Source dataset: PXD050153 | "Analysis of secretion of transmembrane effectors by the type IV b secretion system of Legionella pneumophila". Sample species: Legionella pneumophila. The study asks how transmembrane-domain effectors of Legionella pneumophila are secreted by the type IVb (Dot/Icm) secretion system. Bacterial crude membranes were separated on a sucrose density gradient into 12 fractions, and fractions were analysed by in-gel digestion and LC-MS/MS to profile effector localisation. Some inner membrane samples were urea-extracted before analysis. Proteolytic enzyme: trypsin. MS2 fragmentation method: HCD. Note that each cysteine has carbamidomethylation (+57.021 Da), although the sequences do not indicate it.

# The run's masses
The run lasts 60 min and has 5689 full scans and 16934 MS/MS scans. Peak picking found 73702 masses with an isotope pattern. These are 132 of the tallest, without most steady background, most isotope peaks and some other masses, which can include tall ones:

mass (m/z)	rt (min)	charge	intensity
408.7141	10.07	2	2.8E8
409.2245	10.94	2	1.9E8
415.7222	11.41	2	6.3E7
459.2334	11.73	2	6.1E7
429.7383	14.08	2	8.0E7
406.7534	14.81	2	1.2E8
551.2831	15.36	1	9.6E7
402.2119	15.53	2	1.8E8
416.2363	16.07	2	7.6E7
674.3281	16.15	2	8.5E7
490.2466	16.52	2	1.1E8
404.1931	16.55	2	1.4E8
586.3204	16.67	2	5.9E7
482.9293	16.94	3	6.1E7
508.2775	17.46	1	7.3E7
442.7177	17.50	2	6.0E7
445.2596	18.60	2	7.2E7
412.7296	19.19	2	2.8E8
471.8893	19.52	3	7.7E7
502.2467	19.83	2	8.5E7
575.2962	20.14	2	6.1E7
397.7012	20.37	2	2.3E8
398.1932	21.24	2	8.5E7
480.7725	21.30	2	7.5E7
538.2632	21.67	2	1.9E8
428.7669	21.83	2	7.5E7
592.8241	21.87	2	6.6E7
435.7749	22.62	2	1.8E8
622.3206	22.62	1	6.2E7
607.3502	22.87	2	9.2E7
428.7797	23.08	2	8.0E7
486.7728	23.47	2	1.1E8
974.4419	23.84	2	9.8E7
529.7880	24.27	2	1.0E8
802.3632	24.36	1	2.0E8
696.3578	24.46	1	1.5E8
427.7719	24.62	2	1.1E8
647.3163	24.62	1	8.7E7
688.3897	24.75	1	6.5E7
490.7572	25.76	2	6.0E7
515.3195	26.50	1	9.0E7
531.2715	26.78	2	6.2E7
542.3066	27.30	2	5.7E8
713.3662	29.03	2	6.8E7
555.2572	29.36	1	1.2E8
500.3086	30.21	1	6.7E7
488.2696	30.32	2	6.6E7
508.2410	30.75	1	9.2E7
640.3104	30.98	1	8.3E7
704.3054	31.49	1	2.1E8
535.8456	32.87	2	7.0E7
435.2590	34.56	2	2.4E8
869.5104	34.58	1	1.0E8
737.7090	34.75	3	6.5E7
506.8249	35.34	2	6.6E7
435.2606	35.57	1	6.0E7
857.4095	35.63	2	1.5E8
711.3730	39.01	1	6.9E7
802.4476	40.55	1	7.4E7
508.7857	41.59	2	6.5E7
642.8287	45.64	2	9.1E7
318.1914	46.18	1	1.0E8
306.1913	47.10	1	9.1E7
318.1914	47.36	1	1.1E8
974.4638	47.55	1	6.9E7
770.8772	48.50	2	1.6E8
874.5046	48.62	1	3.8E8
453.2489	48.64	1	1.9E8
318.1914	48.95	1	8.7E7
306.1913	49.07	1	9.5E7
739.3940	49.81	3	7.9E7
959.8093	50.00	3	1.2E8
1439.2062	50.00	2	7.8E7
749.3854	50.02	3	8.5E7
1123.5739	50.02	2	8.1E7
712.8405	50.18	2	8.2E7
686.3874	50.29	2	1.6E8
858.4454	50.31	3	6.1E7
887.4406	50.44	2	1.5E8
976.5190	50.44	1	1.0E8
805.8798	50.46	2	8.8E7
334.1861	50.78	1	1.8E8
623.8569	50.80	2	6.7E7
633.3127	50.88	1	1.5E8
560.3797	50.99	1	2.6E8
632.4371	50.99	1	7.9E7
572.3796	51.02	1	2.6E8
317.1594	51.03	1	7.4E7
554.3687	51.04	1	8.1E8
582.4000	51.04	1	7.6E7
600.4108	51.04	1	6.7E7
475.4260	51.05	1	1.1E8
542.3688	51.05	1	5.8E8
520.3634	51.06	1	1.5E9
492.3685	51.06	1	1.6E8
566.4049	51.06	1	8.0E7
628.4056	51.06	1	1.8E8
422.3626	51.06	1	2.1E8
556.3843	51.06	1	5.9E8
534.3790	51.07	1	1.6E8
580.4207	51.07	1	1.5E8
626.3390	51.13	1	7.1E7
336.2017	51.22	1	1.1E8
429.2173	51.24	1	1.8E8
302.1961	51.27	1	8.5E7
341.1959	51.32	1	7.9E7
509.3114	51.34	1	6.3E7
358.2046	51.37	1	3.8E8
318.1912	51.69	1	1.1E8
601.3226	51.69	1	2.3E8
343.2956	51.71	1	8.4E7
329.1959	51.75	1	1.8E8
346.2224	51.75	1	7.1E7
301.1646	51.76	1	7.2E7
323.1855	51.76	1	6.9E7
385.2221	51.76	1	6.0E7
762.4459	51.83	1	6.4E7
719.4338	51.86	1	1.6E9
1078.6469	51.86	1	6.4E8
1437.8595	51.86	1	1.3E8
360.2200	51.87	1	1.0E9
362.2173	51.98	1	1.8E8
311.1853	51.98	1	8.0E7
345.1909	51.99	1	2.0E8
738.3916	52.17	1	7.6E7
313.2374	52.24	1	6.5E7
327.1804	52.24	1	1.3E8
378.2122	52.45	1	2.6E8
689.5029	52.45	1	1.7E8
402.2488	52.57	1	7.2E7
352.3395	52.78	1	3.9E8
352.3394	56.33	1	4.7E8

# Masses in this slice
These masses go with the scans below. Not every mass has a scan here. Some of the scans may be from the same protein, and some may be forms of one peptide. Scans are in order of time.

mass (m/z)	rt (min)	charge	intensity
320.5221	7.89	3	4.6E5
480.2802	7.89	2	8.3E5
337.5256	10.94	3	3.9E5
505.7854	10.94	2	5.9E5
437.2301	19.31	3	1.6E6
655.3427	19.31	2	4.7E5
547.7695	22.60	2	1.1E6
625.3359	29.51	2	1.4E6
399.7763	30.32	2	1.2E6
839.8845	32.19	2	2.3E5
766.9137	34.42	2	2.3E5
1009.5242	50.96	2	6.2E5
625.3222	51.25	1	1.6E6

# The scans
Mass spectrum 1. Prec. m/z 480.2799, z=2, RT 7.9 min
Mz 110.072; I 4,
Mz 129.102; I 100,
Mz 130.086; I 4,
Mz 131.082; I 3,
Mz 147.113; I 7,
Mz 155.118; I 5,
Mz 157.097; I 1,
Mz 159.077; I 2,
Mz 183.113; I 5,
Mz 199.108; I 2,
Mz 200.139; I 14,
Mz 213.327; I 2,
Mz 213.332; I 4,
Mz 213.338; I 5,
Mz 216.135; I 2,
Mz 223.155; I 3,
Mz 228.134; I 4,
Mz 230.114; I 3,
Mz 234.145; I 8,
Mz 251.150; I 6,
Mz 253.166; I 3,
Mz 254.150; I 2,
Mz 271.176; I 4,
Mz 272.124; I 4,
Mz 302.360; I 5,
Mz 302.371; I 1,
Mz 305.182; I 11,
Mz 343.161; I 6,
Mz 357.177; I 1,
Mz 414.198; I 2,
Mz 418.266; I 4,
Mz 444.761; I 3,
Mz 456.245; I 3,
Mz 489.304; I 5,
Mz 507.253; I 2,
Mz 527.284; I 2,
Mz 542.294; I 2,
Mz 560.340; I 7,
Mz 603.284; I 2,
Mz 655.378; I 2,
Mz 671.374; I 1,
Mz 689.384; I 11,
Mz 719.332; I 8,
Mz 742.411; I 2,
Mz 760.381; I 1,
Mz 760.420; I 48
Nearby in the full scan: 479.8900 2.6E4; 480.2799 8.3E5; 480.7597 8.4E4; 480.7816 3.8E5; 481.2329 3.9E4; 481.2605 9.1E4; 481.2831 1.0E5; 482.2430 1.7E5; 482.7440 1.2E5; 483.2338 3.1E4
Matched peaks:
y1 +K 147.113
y2 +S 234.145
y3 +A 305.182
y4 +I 418.266
y5 +A 489.304
y6 +A 560.340
y7 +E 689.384
y8 +A 760.420
y9²⁺ +K 444.761
b2 +AK 200.139
b3 +A 271.176
b6 +EAA 542.294
b7 +I 655.378
y1-H2O 129.102
y1-NH3 130.086
y2-H2O 216.135
y7-H2O 671.374
y8-H2O 742.411
b2-NH3 183.113
b3-H2O 253.166
b3-NH3 254.150
AS-CO internal 131.082
AS internal 159.077
AEA internal 272.124
AEAA internal 343.161
Best candidate: AKAEAAIASK (almost certain)

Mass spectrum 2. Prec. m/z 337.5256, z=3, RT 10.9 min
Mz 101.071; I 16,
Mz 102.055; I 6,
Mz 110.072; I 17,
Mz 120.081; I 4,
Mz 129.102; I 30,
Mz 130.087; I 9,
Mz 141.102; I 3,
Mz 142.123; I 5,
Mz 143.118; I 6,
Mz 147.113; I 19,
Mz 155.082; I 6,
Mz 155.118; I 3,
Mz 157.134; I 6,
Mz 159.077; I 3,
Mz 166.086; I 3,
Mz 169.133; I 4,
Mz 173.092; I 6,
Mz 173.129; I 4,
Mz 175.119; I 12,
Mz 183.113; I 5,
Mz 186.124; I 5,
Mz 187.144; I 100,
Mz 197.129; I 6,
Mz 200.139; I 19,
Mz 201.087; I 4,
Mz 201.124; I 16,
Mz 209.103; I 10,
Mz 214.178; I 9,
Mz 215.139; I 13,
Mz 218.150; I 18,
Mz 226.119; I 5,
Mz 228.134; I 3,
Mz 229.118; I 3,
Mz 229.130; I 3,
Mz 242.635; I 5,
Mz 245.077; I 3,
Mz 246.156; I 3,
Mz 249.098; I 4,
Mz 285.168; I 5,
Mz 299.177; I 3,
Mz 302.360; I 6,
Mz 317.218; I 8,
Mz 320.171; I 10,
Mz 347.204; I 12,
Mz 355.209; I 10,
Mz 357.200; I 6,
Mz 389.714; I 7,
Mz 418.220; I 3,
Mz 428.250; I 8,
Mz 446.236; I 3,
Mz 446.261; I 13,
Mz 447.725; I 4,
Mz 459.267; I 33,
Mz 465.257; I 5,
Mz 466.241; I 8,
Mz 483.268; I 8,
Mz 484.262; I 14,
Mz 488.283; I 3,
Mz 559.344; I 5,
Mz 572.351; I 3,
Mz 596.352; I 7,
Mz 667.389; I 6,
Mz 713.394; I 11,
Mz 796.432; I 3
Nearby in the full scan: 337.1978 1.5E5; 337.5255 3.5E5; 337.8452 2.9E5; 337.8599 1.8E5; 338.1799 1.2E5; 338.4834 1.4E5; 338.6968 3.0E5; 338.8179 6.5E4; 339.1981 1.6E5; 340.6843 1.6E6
Matched peaks:
y1 +K 147.113
y2 +A 218.150
y3 +H 355.209
y4 +Q 483.268
y5 +I 596.352
y6 +A 667.389
y7 +E 796.432
b2 +TI 215.139
y1-H2O 129.102
y1-NH3 130.087
y2-H2O 200.139
y2-NH3 201.124
y4-H2O 465.257
y4-NH3 466.241
y7-H2O²⁺ 389.714
y8-H2O²⁺ 446.261
b2-H2O 197.129
a2 187.144
EA-CO internal 173.092
EA internal 201.087
HA internal 209.103
Q immonium 101.071
E immonium 102.055
H immonium 110.072
Best candidate: TIEAIQHAK (almost certain)

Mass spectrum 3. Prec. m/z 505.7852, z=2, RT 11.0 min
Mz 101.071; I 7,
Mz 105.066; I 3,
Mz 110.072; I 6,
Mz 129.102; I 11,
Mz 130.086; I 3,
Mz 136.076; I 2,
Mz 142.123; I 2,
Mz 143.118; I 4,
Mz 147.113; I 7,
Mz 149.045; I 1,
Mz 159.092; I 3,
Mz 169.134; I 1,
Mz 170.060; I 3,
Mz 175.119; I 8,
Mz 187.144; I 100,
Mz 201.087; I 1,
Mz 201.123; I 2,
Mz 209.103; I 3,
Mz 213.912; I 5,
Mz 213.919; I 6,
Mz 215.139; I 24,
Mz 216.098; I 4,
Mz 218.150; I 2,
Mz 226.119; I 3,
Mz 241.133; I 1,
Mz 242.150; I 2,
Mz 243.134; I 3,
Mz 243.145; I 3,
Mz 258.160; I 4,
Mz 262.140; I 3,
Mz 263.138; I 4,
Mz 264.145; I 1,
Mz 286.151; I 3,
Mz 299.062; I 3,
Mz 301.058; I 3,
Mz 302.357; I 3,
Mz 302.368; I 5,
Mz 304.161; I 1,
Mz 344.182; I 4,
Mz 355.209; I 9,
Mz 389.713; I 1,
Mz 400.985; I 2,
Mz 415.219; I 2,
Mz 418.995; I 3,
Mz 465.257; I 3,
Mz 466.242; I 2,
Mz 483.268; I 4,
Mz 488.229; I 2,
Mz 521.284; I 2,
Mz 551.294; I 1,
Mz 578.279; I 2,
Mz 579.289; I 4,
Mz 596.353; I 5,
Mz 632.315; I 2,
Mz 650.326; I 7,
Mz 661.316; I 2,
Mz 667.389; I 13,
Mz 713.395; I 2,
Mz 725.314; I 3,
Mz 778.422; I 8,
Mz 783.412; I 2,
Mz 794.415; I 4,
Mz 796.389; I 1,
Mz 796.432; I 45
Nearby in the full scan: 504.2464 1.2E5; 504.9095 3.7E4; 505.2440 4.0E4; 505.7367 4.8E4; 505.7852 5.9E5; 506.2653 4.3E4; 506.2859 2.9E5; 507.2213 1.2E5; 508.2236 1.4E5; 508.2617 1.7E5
Same neutral mass as scan 2, in a different charge state and at about the same time. Recurring here: scan 2's b2, y1, y2, y3, y4, y5, y6 and y7.
Matched peaks:
y1 +K 147.113
y2 +A 218.150
y3 +H 355.209
y4 +Q 483.268
y5 +I 596.353
y6 +A 667.389
y7 +E 796.432
b2 +TI 215.139
b3 +E 344.182
b4 +A 415.219
y1-H2O 129.102
y1-NH3 130.086
y2-NH3 201.123
y4-H2O 465.257
y4-NH3 466.242
y7-H2O 778.422
y7-H2O²⁺ 389.713
a2 187.144
EA internal 201.087
HA internal 209.103
IQ internal 242.150
IE internal 243.134
Q immonium 101.071
H immonium 110.072
Best candidate: TIEAIQHAK (almost certain)

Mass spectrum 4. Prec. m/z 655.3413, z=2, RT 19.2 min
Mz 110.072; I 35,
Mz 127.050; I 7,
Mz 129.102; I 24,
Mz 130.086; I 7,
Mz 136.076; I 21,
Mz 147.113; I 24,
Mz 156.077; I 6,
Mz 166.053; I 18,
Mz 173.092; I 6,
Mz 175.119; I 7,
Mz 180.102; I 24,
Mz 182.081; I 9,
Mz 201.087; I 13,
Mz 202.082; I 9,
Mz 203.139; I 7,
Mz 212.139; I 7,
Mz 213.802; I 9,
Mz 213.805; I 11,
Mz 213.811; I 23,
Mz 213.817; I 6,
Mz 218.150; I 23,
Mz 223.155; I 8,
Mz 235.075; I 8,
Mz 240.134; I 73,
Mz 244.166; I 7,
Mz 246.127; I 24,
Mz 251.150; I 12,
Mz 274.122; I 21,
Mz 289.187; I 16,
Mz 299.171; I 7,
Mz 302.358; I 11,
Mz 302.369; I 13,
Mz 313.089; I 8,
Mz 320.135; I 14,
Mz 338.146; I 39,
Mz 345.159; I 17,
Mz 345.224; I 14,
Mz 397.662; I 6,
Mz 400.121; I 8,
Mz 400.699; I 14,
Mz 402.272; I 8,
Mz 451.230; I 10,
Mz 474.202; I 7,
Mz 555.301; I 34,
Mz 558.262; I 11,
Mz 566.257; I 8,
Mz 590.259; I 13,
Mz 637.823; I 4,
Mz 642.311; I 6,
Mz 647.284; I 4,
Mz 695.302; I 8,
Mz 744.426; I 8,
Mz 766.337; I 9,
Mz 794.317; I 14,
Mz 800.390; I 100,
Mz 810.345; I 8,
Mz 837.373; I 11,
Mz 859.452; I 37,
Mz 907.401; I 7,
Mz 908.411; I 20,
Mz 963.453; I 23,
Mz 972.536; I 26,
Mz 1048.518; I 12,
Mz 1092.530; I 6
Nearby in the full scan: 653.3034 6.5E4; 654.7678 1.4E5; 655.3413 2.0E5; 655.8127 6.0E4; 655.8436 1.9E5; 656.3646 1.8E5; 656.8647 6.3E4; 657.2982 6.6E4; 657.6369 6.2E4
Matched peaks:
y1 +K 147.113
y2 +A 218.150
y3 +A 289.187
y4 +L 402.272
y8 744.426
y9 +D 859.452
y10 +L 972.536
y11²⁺ +H 555.301
b2 +AE 201.087
b3 +H 338.146
b4 +L 451.230
b5 +D 566.257
b6 +E 695.302
b7 +A 766.337
b8 +A 837.373
b9 +A 908.411
b11 +LA 1092.530
y1-H2O 129.102
y1-NH3 130.086
b3-H2O 320.135
a2 173.092
H immonium 110.072
Best candidate: AEHLDEAAALAAK (almost certain)

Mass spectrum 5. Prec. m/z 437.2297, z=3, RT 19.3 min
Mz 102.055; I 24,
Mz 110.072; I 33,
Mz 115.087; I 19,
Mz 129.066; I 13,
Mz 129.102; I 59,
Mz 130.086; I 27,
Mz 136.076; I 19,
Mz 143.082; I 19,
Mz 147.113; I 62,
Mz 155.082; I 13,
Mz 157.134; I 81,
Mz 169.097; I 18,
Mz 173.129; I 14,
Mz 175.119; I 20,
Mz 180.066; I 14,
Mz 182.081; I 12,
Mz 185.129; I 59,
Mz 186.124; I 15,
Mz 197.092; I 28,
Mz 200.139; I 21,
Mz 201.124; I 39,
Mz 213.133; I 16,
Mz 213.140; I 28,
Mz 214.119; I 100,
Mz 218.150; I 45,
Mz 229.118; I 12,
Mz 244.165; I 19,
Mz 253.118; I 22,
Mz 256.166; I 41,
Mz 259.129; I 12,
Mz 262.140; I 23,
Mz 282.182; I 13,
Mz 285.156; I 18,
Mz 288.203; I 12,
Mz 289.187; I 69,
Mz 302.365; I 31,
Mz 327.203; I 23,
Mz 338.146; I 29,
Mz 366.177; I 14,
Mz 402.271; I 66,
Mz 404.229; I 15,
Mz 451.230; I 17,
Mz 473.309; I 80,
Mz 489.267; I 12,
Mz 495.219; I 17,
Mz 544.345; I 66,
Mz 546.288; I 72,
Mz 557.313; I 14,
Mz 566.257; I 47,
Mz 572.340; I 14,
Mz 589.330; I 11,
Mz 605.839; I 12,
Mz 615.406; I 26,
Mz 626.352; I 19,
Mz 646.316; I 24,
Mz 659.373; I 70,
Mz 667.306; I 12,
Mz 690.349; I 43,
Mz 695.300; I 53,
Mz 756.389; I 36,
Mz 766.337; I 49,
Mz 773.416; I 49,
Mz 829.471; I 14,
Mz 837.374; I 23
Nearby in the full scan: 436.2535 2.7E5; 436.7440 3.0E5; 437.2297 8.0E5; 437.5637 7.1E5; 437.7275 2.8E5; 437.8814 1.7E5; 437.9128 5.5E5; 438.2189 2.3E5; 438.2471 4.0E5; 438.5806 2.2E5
Same neutral mass as scan 4, in a different charge state and at about the same time. Shared peaks include scan 4's b5, b6, b7, b8, y1, y2, y3 and y4.
Matched peaks:
y1 +K 147.113
y2 +A 218.150
y3 +A 289.187
y4 +L 402.271
y5 +A 473.309
y6 +A 544.345
b3 +AEH 338.146
b4 +L 451.230
b5 +D 566.257
b6 +E 695.300
b7 +A 766.337
b8 +A 837.374
y1-H2O 129.102
y1-NH3 130.086
y2-H2O 200.139
y2-NH3 201.124
a6 667.306
AAA internal 214.119
AAL internal 256.166
AAAL internal 327.203
HLD internal 366.177
EHLD internal 495.219
E immonium 102.055
H immonium 110.072
Best candidate: AEHLDEAAALAAK (almost certain)

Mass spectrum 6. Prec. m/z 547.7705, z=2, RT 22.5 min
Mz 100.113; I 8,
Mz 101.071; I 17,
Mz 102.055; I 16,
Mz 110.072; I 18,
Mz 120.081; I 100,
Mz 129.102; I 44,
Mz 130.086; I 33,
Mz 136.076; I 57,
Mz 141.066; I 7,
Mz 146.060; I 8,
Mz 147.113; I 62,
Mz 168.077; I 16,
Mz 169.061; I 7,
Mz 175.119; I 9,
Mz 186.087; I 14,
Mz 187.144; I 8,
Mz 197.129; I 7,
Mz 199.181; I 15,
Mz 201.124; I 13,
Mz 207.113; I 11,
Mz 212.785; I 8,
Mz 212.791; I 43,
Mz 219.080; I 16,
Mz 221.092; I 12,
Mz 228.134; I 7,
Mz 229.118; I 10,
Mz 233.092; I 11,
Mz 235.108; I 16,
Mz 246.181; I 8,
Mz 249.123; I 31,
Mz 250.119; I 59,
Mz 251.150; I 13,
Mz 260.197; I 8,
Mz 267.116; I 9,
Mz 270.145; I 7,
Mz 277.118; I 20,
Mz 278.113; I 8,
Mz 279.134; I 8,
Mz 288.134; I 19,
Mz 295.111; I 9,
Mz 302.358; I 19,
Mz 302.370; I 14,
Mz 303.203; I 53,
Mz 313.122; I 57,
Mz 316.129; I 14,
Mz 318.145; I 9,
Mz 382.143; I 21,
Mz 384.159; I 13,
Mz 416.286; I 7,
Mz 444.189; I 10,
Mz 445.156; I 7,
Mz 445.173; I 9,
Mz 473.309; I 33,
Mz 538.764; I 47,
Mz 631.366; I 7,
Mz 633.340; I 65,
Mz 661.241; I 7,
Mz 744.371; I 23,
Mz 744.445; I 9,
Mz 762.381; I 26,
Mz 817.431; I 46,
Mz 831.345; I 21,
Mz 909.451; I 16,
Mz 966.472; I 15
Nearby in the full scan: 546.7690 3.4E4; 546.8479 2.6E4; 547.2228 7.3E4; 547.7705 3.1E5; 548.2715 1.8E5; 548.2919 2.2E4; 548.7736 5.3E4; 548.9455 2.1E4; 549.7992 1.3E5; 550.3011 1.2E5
Matched peaks:
y1 +K 147.113
y2 +V 246.181
y3 +G 303.203
y4 +I 416.286
y5 +G 473.309
y6 +C 633.340
y7 +E 762.381
y8 +F 909.451
y9 +G 966.472
b2 +QG 186.087
y1-H2O 129.102
y1-NH3 130.086
y7-H2O 744.371
b2-H2O 168.077
b2-NH3 169.061
b3-NH3 316.129
b4-H2O 444.189
b4-NH3 445.173
b6-H2O 661.241
b8-H2O 831.345
a1 101.071
precursor-H2O²⁺ 538.764
GIG internal 228.134
FE-CO internal 249.123
FE internal 277.118
E immonium 102.055
F immonium 120.081
Best candidate: QGFECGIGVK (almost certain)

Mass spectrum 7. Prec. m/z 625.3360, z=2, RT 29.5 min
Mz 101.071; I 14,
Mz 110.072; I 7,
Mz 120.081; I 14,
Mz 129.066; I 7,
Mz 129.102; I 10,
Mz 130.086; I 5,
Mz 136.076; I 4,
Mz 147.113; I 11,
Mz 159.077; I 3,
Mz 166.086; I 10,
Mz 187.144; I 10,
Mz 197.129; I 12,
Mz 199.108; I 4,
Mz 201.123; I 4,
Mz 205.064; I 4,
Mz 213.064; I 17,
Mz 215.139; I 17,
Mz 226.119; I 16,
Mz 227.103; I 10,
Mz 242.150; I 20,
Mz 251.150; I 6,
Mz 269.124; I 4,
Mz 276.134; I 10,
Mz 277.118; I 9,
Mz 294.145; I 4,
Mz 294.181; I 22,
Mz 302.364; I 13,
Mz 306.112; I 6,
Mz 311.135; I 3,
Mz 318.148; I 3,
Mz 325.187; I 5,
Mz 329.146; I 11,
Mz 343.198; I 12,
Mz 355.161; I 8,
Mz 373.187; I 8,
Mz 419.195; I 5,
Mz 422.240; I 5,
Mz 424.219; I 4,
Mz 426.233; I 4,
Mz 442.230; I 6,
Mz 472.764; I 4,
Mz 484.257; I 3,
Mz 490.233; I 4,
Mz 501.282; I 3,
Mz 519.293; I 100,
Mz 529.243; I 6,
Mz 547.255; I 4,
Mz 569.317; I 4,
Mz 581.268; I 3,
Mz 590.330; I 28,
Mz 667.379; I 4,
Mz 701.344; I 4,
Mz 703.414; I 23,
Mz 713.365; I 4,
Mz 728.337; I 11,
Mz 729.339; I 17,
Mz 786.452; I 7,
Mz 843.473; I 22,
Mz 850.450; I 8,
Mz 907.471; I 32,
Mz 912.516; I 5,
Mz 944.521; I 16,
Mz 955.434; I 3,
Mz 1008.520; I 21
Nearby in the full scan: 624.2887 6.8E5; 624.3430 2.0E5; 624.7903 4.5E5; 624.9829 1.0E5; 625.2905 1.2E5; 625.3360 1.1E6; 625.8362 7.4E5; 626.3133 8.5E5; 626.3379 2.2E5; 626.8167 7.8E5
Matched peaks:
y1 +K 147.113
y2 +F 294.181
y3 +Q 422.240
y4 +P 519.293
y5 +A 590.330
y6 +L 703.414
y7 +M[Oxidation] 850.450
y8 +G 907.471
y9 +T 1008.520
b2 +GA 129.066
b3 +L 242.150
b4 +T 343.198
b6 +GM[Oxidation] 547.255
y1-H2O 129.102
y1-NH3 130.086
y4-H2O 501.282
y7-CH4SO 786.452
y8-CH4SO 843.473
y9-CH4SO 944.521
b4-H2O 325.187
b6-H2O 529.243
b8-CH4SO 667.379
b8-H2O 713.365
a2 101.071
TG internal 159.077
LT-CO internal 187.144
LT-H2O internal 197.129
GM[Oxidation] internal 205.064
LT internal 215.139
PQ internal 226.119
QF internal 276.134
TGM[Oxidation] internal 306.112
GM[Oxidation]L internal 318.148
PQF internal 373.187
LTGM[Oxidation] internal 419.195
F immonium 120.081
Best candidate: GALTGM[Oxidation]LAPQFK (almost certain)

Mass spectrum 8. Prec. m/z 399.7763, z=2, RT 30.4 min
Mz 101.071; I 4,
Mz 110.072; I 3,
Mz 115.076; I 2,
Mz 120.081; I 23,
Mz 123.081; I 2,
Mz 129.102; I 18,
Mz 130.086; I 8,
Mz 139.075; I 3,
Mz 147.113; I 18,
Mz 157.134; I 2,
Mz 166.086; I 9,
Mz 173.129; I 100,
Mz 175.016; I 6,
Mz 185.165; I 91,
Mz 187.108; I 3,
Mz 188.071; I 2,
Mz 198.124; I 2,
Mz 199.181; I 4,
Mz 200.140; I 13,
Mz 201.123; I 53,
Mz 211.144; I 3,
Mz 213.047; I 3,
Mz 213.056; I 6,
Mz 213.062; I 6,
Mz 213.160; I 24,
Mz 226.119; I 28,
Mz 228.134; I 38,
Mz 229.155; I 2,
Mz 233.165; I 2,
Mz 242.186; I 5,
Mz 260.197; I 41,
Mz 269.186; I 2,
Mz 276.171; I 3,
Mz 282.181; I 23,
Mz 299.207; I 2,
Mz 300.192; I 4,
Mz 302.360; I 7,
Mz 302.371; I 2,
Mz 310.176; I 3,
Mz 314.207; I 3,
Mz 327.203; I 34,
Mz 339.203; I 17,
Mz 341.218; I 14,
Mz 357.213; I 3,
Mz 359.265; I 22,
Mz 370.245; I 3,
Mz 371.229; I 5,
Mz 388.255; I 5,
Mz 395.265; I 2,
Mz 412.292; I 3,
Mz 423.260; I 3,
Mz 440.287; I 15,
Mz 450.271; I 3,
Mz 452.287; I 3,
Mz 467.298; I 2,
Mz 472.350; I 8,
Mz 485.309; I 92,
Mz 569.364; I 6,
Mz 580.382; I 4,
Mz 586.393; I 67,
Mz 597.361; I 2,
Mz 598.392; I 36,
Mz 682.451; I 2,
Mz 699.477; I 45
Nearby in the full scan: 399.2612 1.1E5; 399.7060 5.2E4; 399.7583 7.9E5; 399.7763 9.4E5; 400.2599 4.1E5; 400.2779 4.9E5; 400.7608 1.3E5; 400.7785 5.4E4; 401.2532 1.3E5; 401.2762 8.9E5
Matched peaks:
y1 +K 147.113
y2 +L 260.197
y3 +V 359.265
y4 +I 472.350
y5 +N 586.393
y6 +L 699.477
b2 +VL 213.160
b3 +N 327.203
b4 +I 440.287
y1-H2O 129.102
y1-NH3 130.086
y2-H2O 242.186
y5-NH3 569.364
y6-NH3 682.451
b3-NH3 310.176
b4-NH3 423.260
a2 185.165
a3 299.207
a4 412.292
LN-CO internal 200.140
LN internal 228.134
LNI internal 341.218
Best candidate: VLNIVLK (almost certain)

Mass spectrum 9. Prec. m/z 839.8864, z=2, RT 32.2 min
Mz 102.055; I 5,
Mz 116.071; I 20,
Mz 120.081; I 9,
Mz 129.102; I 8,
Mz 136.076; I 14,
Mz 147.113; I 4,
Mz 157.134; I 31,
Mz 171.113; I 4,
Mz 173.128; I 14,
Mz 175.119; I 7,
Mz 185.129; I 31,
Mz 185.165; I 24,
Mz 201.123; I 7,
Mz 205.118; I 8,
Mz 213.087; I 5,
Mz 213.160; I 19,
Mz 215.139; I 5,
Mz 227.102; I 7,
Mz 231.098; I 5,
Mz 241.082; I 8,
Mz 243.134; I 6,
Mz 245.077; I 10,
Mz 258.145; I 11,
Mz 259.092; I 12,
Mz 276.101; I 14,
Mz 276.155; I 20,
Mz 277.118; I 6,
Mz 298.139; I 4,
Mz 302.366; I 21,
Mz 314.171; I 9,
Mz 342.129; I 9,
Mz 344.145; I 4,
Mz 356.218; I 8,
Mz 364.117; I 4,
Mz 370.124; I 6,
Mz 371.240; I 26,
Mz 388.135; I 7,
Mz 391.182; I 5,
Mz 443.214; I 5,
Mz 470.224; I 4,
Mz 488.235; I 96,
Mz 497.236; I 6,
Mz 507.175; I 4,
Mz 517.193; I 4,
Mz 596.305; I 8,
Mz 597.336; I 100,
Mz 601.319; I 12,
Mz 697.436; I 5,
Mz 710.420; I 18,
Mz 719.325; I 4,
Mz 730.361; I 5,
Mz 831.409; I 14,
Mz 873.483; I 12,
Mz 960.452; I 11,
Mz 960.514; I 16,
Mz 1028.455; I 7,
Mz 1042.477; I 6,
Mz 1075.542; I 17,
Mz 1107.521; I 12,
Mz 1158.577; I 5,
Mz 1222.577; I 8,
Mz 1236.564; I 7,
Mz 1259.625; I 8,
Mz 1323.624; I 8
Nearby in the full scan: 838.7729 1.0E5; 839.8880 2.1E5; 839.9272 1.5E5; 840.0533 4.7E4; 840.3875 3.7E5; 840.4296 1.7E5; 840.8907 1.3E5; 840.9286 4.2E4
Matched peaks:
y1 +K 147.113
y2 +E 276.155
y3 +D 391.182
y4 +P 488.235
y5 +I 601.319
y6 +E 730.361
y7 +T 831.409
y8 +E 960.452
y9 +F 1107.521
y10 +E 1236.564
b2 +AL 185.129
b3 +E 314.171
b4 +E 443.214
b6 +EF 719.325
y1-H2O 129.102
y2-H2O 258.145
y4-H2O 470.224
a2 157.134
PDE internal 342.129
EEE-H2O internal 370.124
EEE internal 388.135
E immonium 102.055
F immonium 120.081
Best candidate: ALEEEFETEIPDEK (almost certain)

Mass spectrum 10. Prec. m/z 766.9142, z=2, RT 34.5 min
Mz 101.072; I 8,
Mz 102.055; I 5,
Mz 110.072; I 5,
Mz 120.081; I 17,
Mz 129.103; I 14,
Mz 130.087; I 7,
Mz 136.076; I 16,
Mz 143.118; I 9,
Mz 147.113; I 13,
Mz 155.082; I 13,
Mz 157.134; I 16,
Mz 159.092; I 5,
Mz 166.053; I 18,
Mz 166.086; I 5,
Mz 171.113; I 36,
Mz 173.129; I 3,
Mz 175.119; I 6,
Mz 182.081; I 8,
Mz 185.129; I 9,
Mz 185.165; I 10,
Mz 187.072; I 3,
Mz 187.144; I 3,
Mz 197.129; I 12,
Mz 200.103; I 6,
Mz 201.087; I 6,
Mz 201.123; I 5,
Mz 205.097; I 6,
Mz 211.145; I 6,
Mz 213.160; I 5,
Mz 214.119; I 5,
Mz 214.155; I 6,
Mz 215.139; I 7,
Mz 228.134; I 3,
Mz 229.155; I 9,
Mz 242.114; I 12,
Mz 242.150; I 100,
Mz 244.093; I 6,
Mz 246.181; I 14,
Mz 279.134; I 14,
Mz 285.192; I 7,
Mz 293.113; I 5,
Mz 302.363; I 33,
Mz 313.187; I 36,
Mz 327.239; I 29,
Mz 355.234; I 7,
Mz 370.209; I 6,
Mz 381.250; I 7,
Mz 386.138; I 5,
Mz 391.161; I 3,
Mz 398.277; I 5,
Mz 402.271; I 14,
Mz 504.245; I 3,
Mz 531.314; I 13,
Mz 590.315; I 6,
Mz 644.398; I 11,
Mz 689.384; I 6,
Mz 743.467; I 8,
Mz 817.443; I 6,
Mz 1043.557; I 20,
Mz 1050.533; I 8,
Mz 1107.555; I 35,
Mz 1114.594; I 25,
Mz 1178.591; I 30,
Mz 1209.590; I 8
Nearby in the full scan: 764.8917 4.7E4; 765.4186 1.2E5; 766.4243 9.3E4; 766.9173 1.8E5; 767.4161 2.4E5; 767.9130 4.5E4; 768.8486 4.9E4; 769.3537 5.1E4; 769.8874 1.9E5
Matched peaks:
y1 +K 147.113
y2 +V 246.181
y4 +GV 402.271
y5 +E 531.314
y6 +I 644.398
y7 +V 743.467
y9 +CM[Oxidation] 1050.533
y10 +G 1107.555
y11 +A 1178.591
b2 +IG 171.113
b3 +A 242.150
b4 +I 355.234
y1-H2O 129.103
y1-NH3 130.087
y2-NH3 229.155
y3-H2O 327.239
y10-CH4SO 1043.557
y11-CH4SO 1114.594
a2 143.118
a3 214.155
AI-CO internal 157.134
AI internal 185.129
VI-CO internal 185.165
EG internal 187.072
VI internal 213.160
GAIA internal 313.187
E immonium 102.055
Best candidate: IGAIAGCM[Oxidation]VIEGVVK (almost certain)

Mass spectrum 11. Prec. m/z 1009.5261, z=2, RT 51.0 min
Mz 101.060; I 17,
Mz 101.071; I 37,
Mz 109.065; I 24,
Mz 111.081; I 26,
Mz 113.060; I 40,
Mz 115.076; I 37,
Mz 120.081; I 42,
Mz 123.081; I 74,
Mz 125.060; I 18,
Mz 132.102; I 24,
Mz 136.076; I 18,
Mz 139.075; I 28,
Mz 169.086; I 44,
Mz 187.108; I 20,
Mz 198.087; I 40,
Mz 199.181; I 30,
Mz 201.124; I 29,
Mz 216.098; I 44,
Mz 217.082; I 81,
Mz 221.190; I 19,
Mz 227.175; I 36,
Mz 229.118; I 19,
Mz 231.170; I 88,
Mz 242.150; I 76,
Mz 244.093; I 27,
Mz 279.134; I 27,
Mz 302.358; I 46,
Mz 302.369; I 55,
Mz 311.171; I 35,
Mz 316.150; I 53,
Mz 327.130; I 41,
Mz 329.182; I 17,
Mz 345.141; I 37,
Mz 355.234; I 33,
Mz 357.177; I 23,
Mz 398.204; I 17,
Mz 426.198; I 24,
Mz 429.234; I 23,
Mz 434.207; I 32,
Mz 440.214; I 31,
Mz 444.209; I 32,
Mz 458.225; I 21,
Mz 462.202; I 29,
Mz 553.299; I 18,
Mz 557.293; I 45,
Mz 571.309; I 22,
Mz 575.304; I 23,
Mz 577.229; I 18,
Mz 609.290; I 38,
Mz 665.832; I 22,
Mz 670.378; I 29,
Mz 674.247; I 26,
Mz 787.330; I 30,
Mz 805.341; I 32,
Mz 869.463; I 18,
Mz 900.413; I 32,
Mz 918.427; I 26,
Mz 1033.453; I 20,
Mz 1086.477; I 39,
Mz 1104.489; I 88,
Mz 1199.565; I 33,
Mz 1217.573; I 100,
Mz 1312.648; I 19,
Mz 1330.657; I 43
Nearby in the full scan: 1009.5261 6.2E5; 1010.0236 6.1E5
Matched peaks:
y1 +L 132.102
y2 +V 231.170
y5 +QSE 575.304
b5 462.202
b6 +D 577.229
b8 +DL 805.341
b9 +L 918.427
b10 +D 1033.453
b11 +A 1104.489
b12 +I 1217.573
b13 +L 1330.657
y4-H2O 429.234
y5-H2O 557.293
y6-H2O 670.378
b5-CH4SO 398.204
b7-H2O 674.247
b8-H2O 787.330
b9-H2O 900.413
b11-H2O 1086.477
b12-H2O 1199.565
b13-H2O 1312.648
a5 434.207
LQS-H2O internal 311.171
SEV internal 316.150
QSE-H2O internal 327.130
LQS internal 329.182
QSE internal 345.141
LLQ internal 355.234
QSEV internal 444.209
LQSE internal 458.225
Q immonium 101.071
Best candidate: SGM[Oxidation]GIDDLLDAILLQSEVL (almost certain)

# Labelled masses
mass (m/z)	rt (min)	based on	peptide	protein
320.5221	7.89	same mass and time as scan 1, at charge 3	AKAEAAIASK	atpC
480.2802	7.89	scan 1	AKAEAAIASK	atpC
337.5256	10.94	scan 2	TIEAIQHAK	infB
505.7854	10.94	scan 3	TIEAIQHAK	infB
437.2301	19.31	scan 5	AEHLDEAAALAAK	atpC
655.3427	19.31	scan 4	AEHLDEAAALAAK	atpC
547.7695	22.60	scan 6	QGFECGIGVK	infB
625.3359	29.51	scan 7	GALTGM[Oxidation]LAPQFK	infB
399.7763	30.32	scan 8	VLNIVLK	infB
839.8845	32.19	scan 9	ALEEEFETEIPDEK	acpP
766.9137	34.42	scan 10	IGAIAGCM[Oxidation]VIEGVVK	infB
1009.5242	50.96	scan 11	SGM[Oxidation]GIDDLLDAILLQSEVL	infB
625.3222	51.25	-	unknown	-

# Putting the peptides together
- Scans 1, 4 and 5: 2 peptides of ATP synthase epsilon chain (atpC, Q5ZRA2). These scans cover residues 87-109 of its 140 residues.
- Scans 2, 3, 6, 7, 8, 10 and 11: 6 peptides of Translation initiation factor IF-2 (infB, Q5ZRV4). These scans cover residues 458-466, 516-534, 667-673, 759-770, 788-802 and 836-845 of its 868 residues.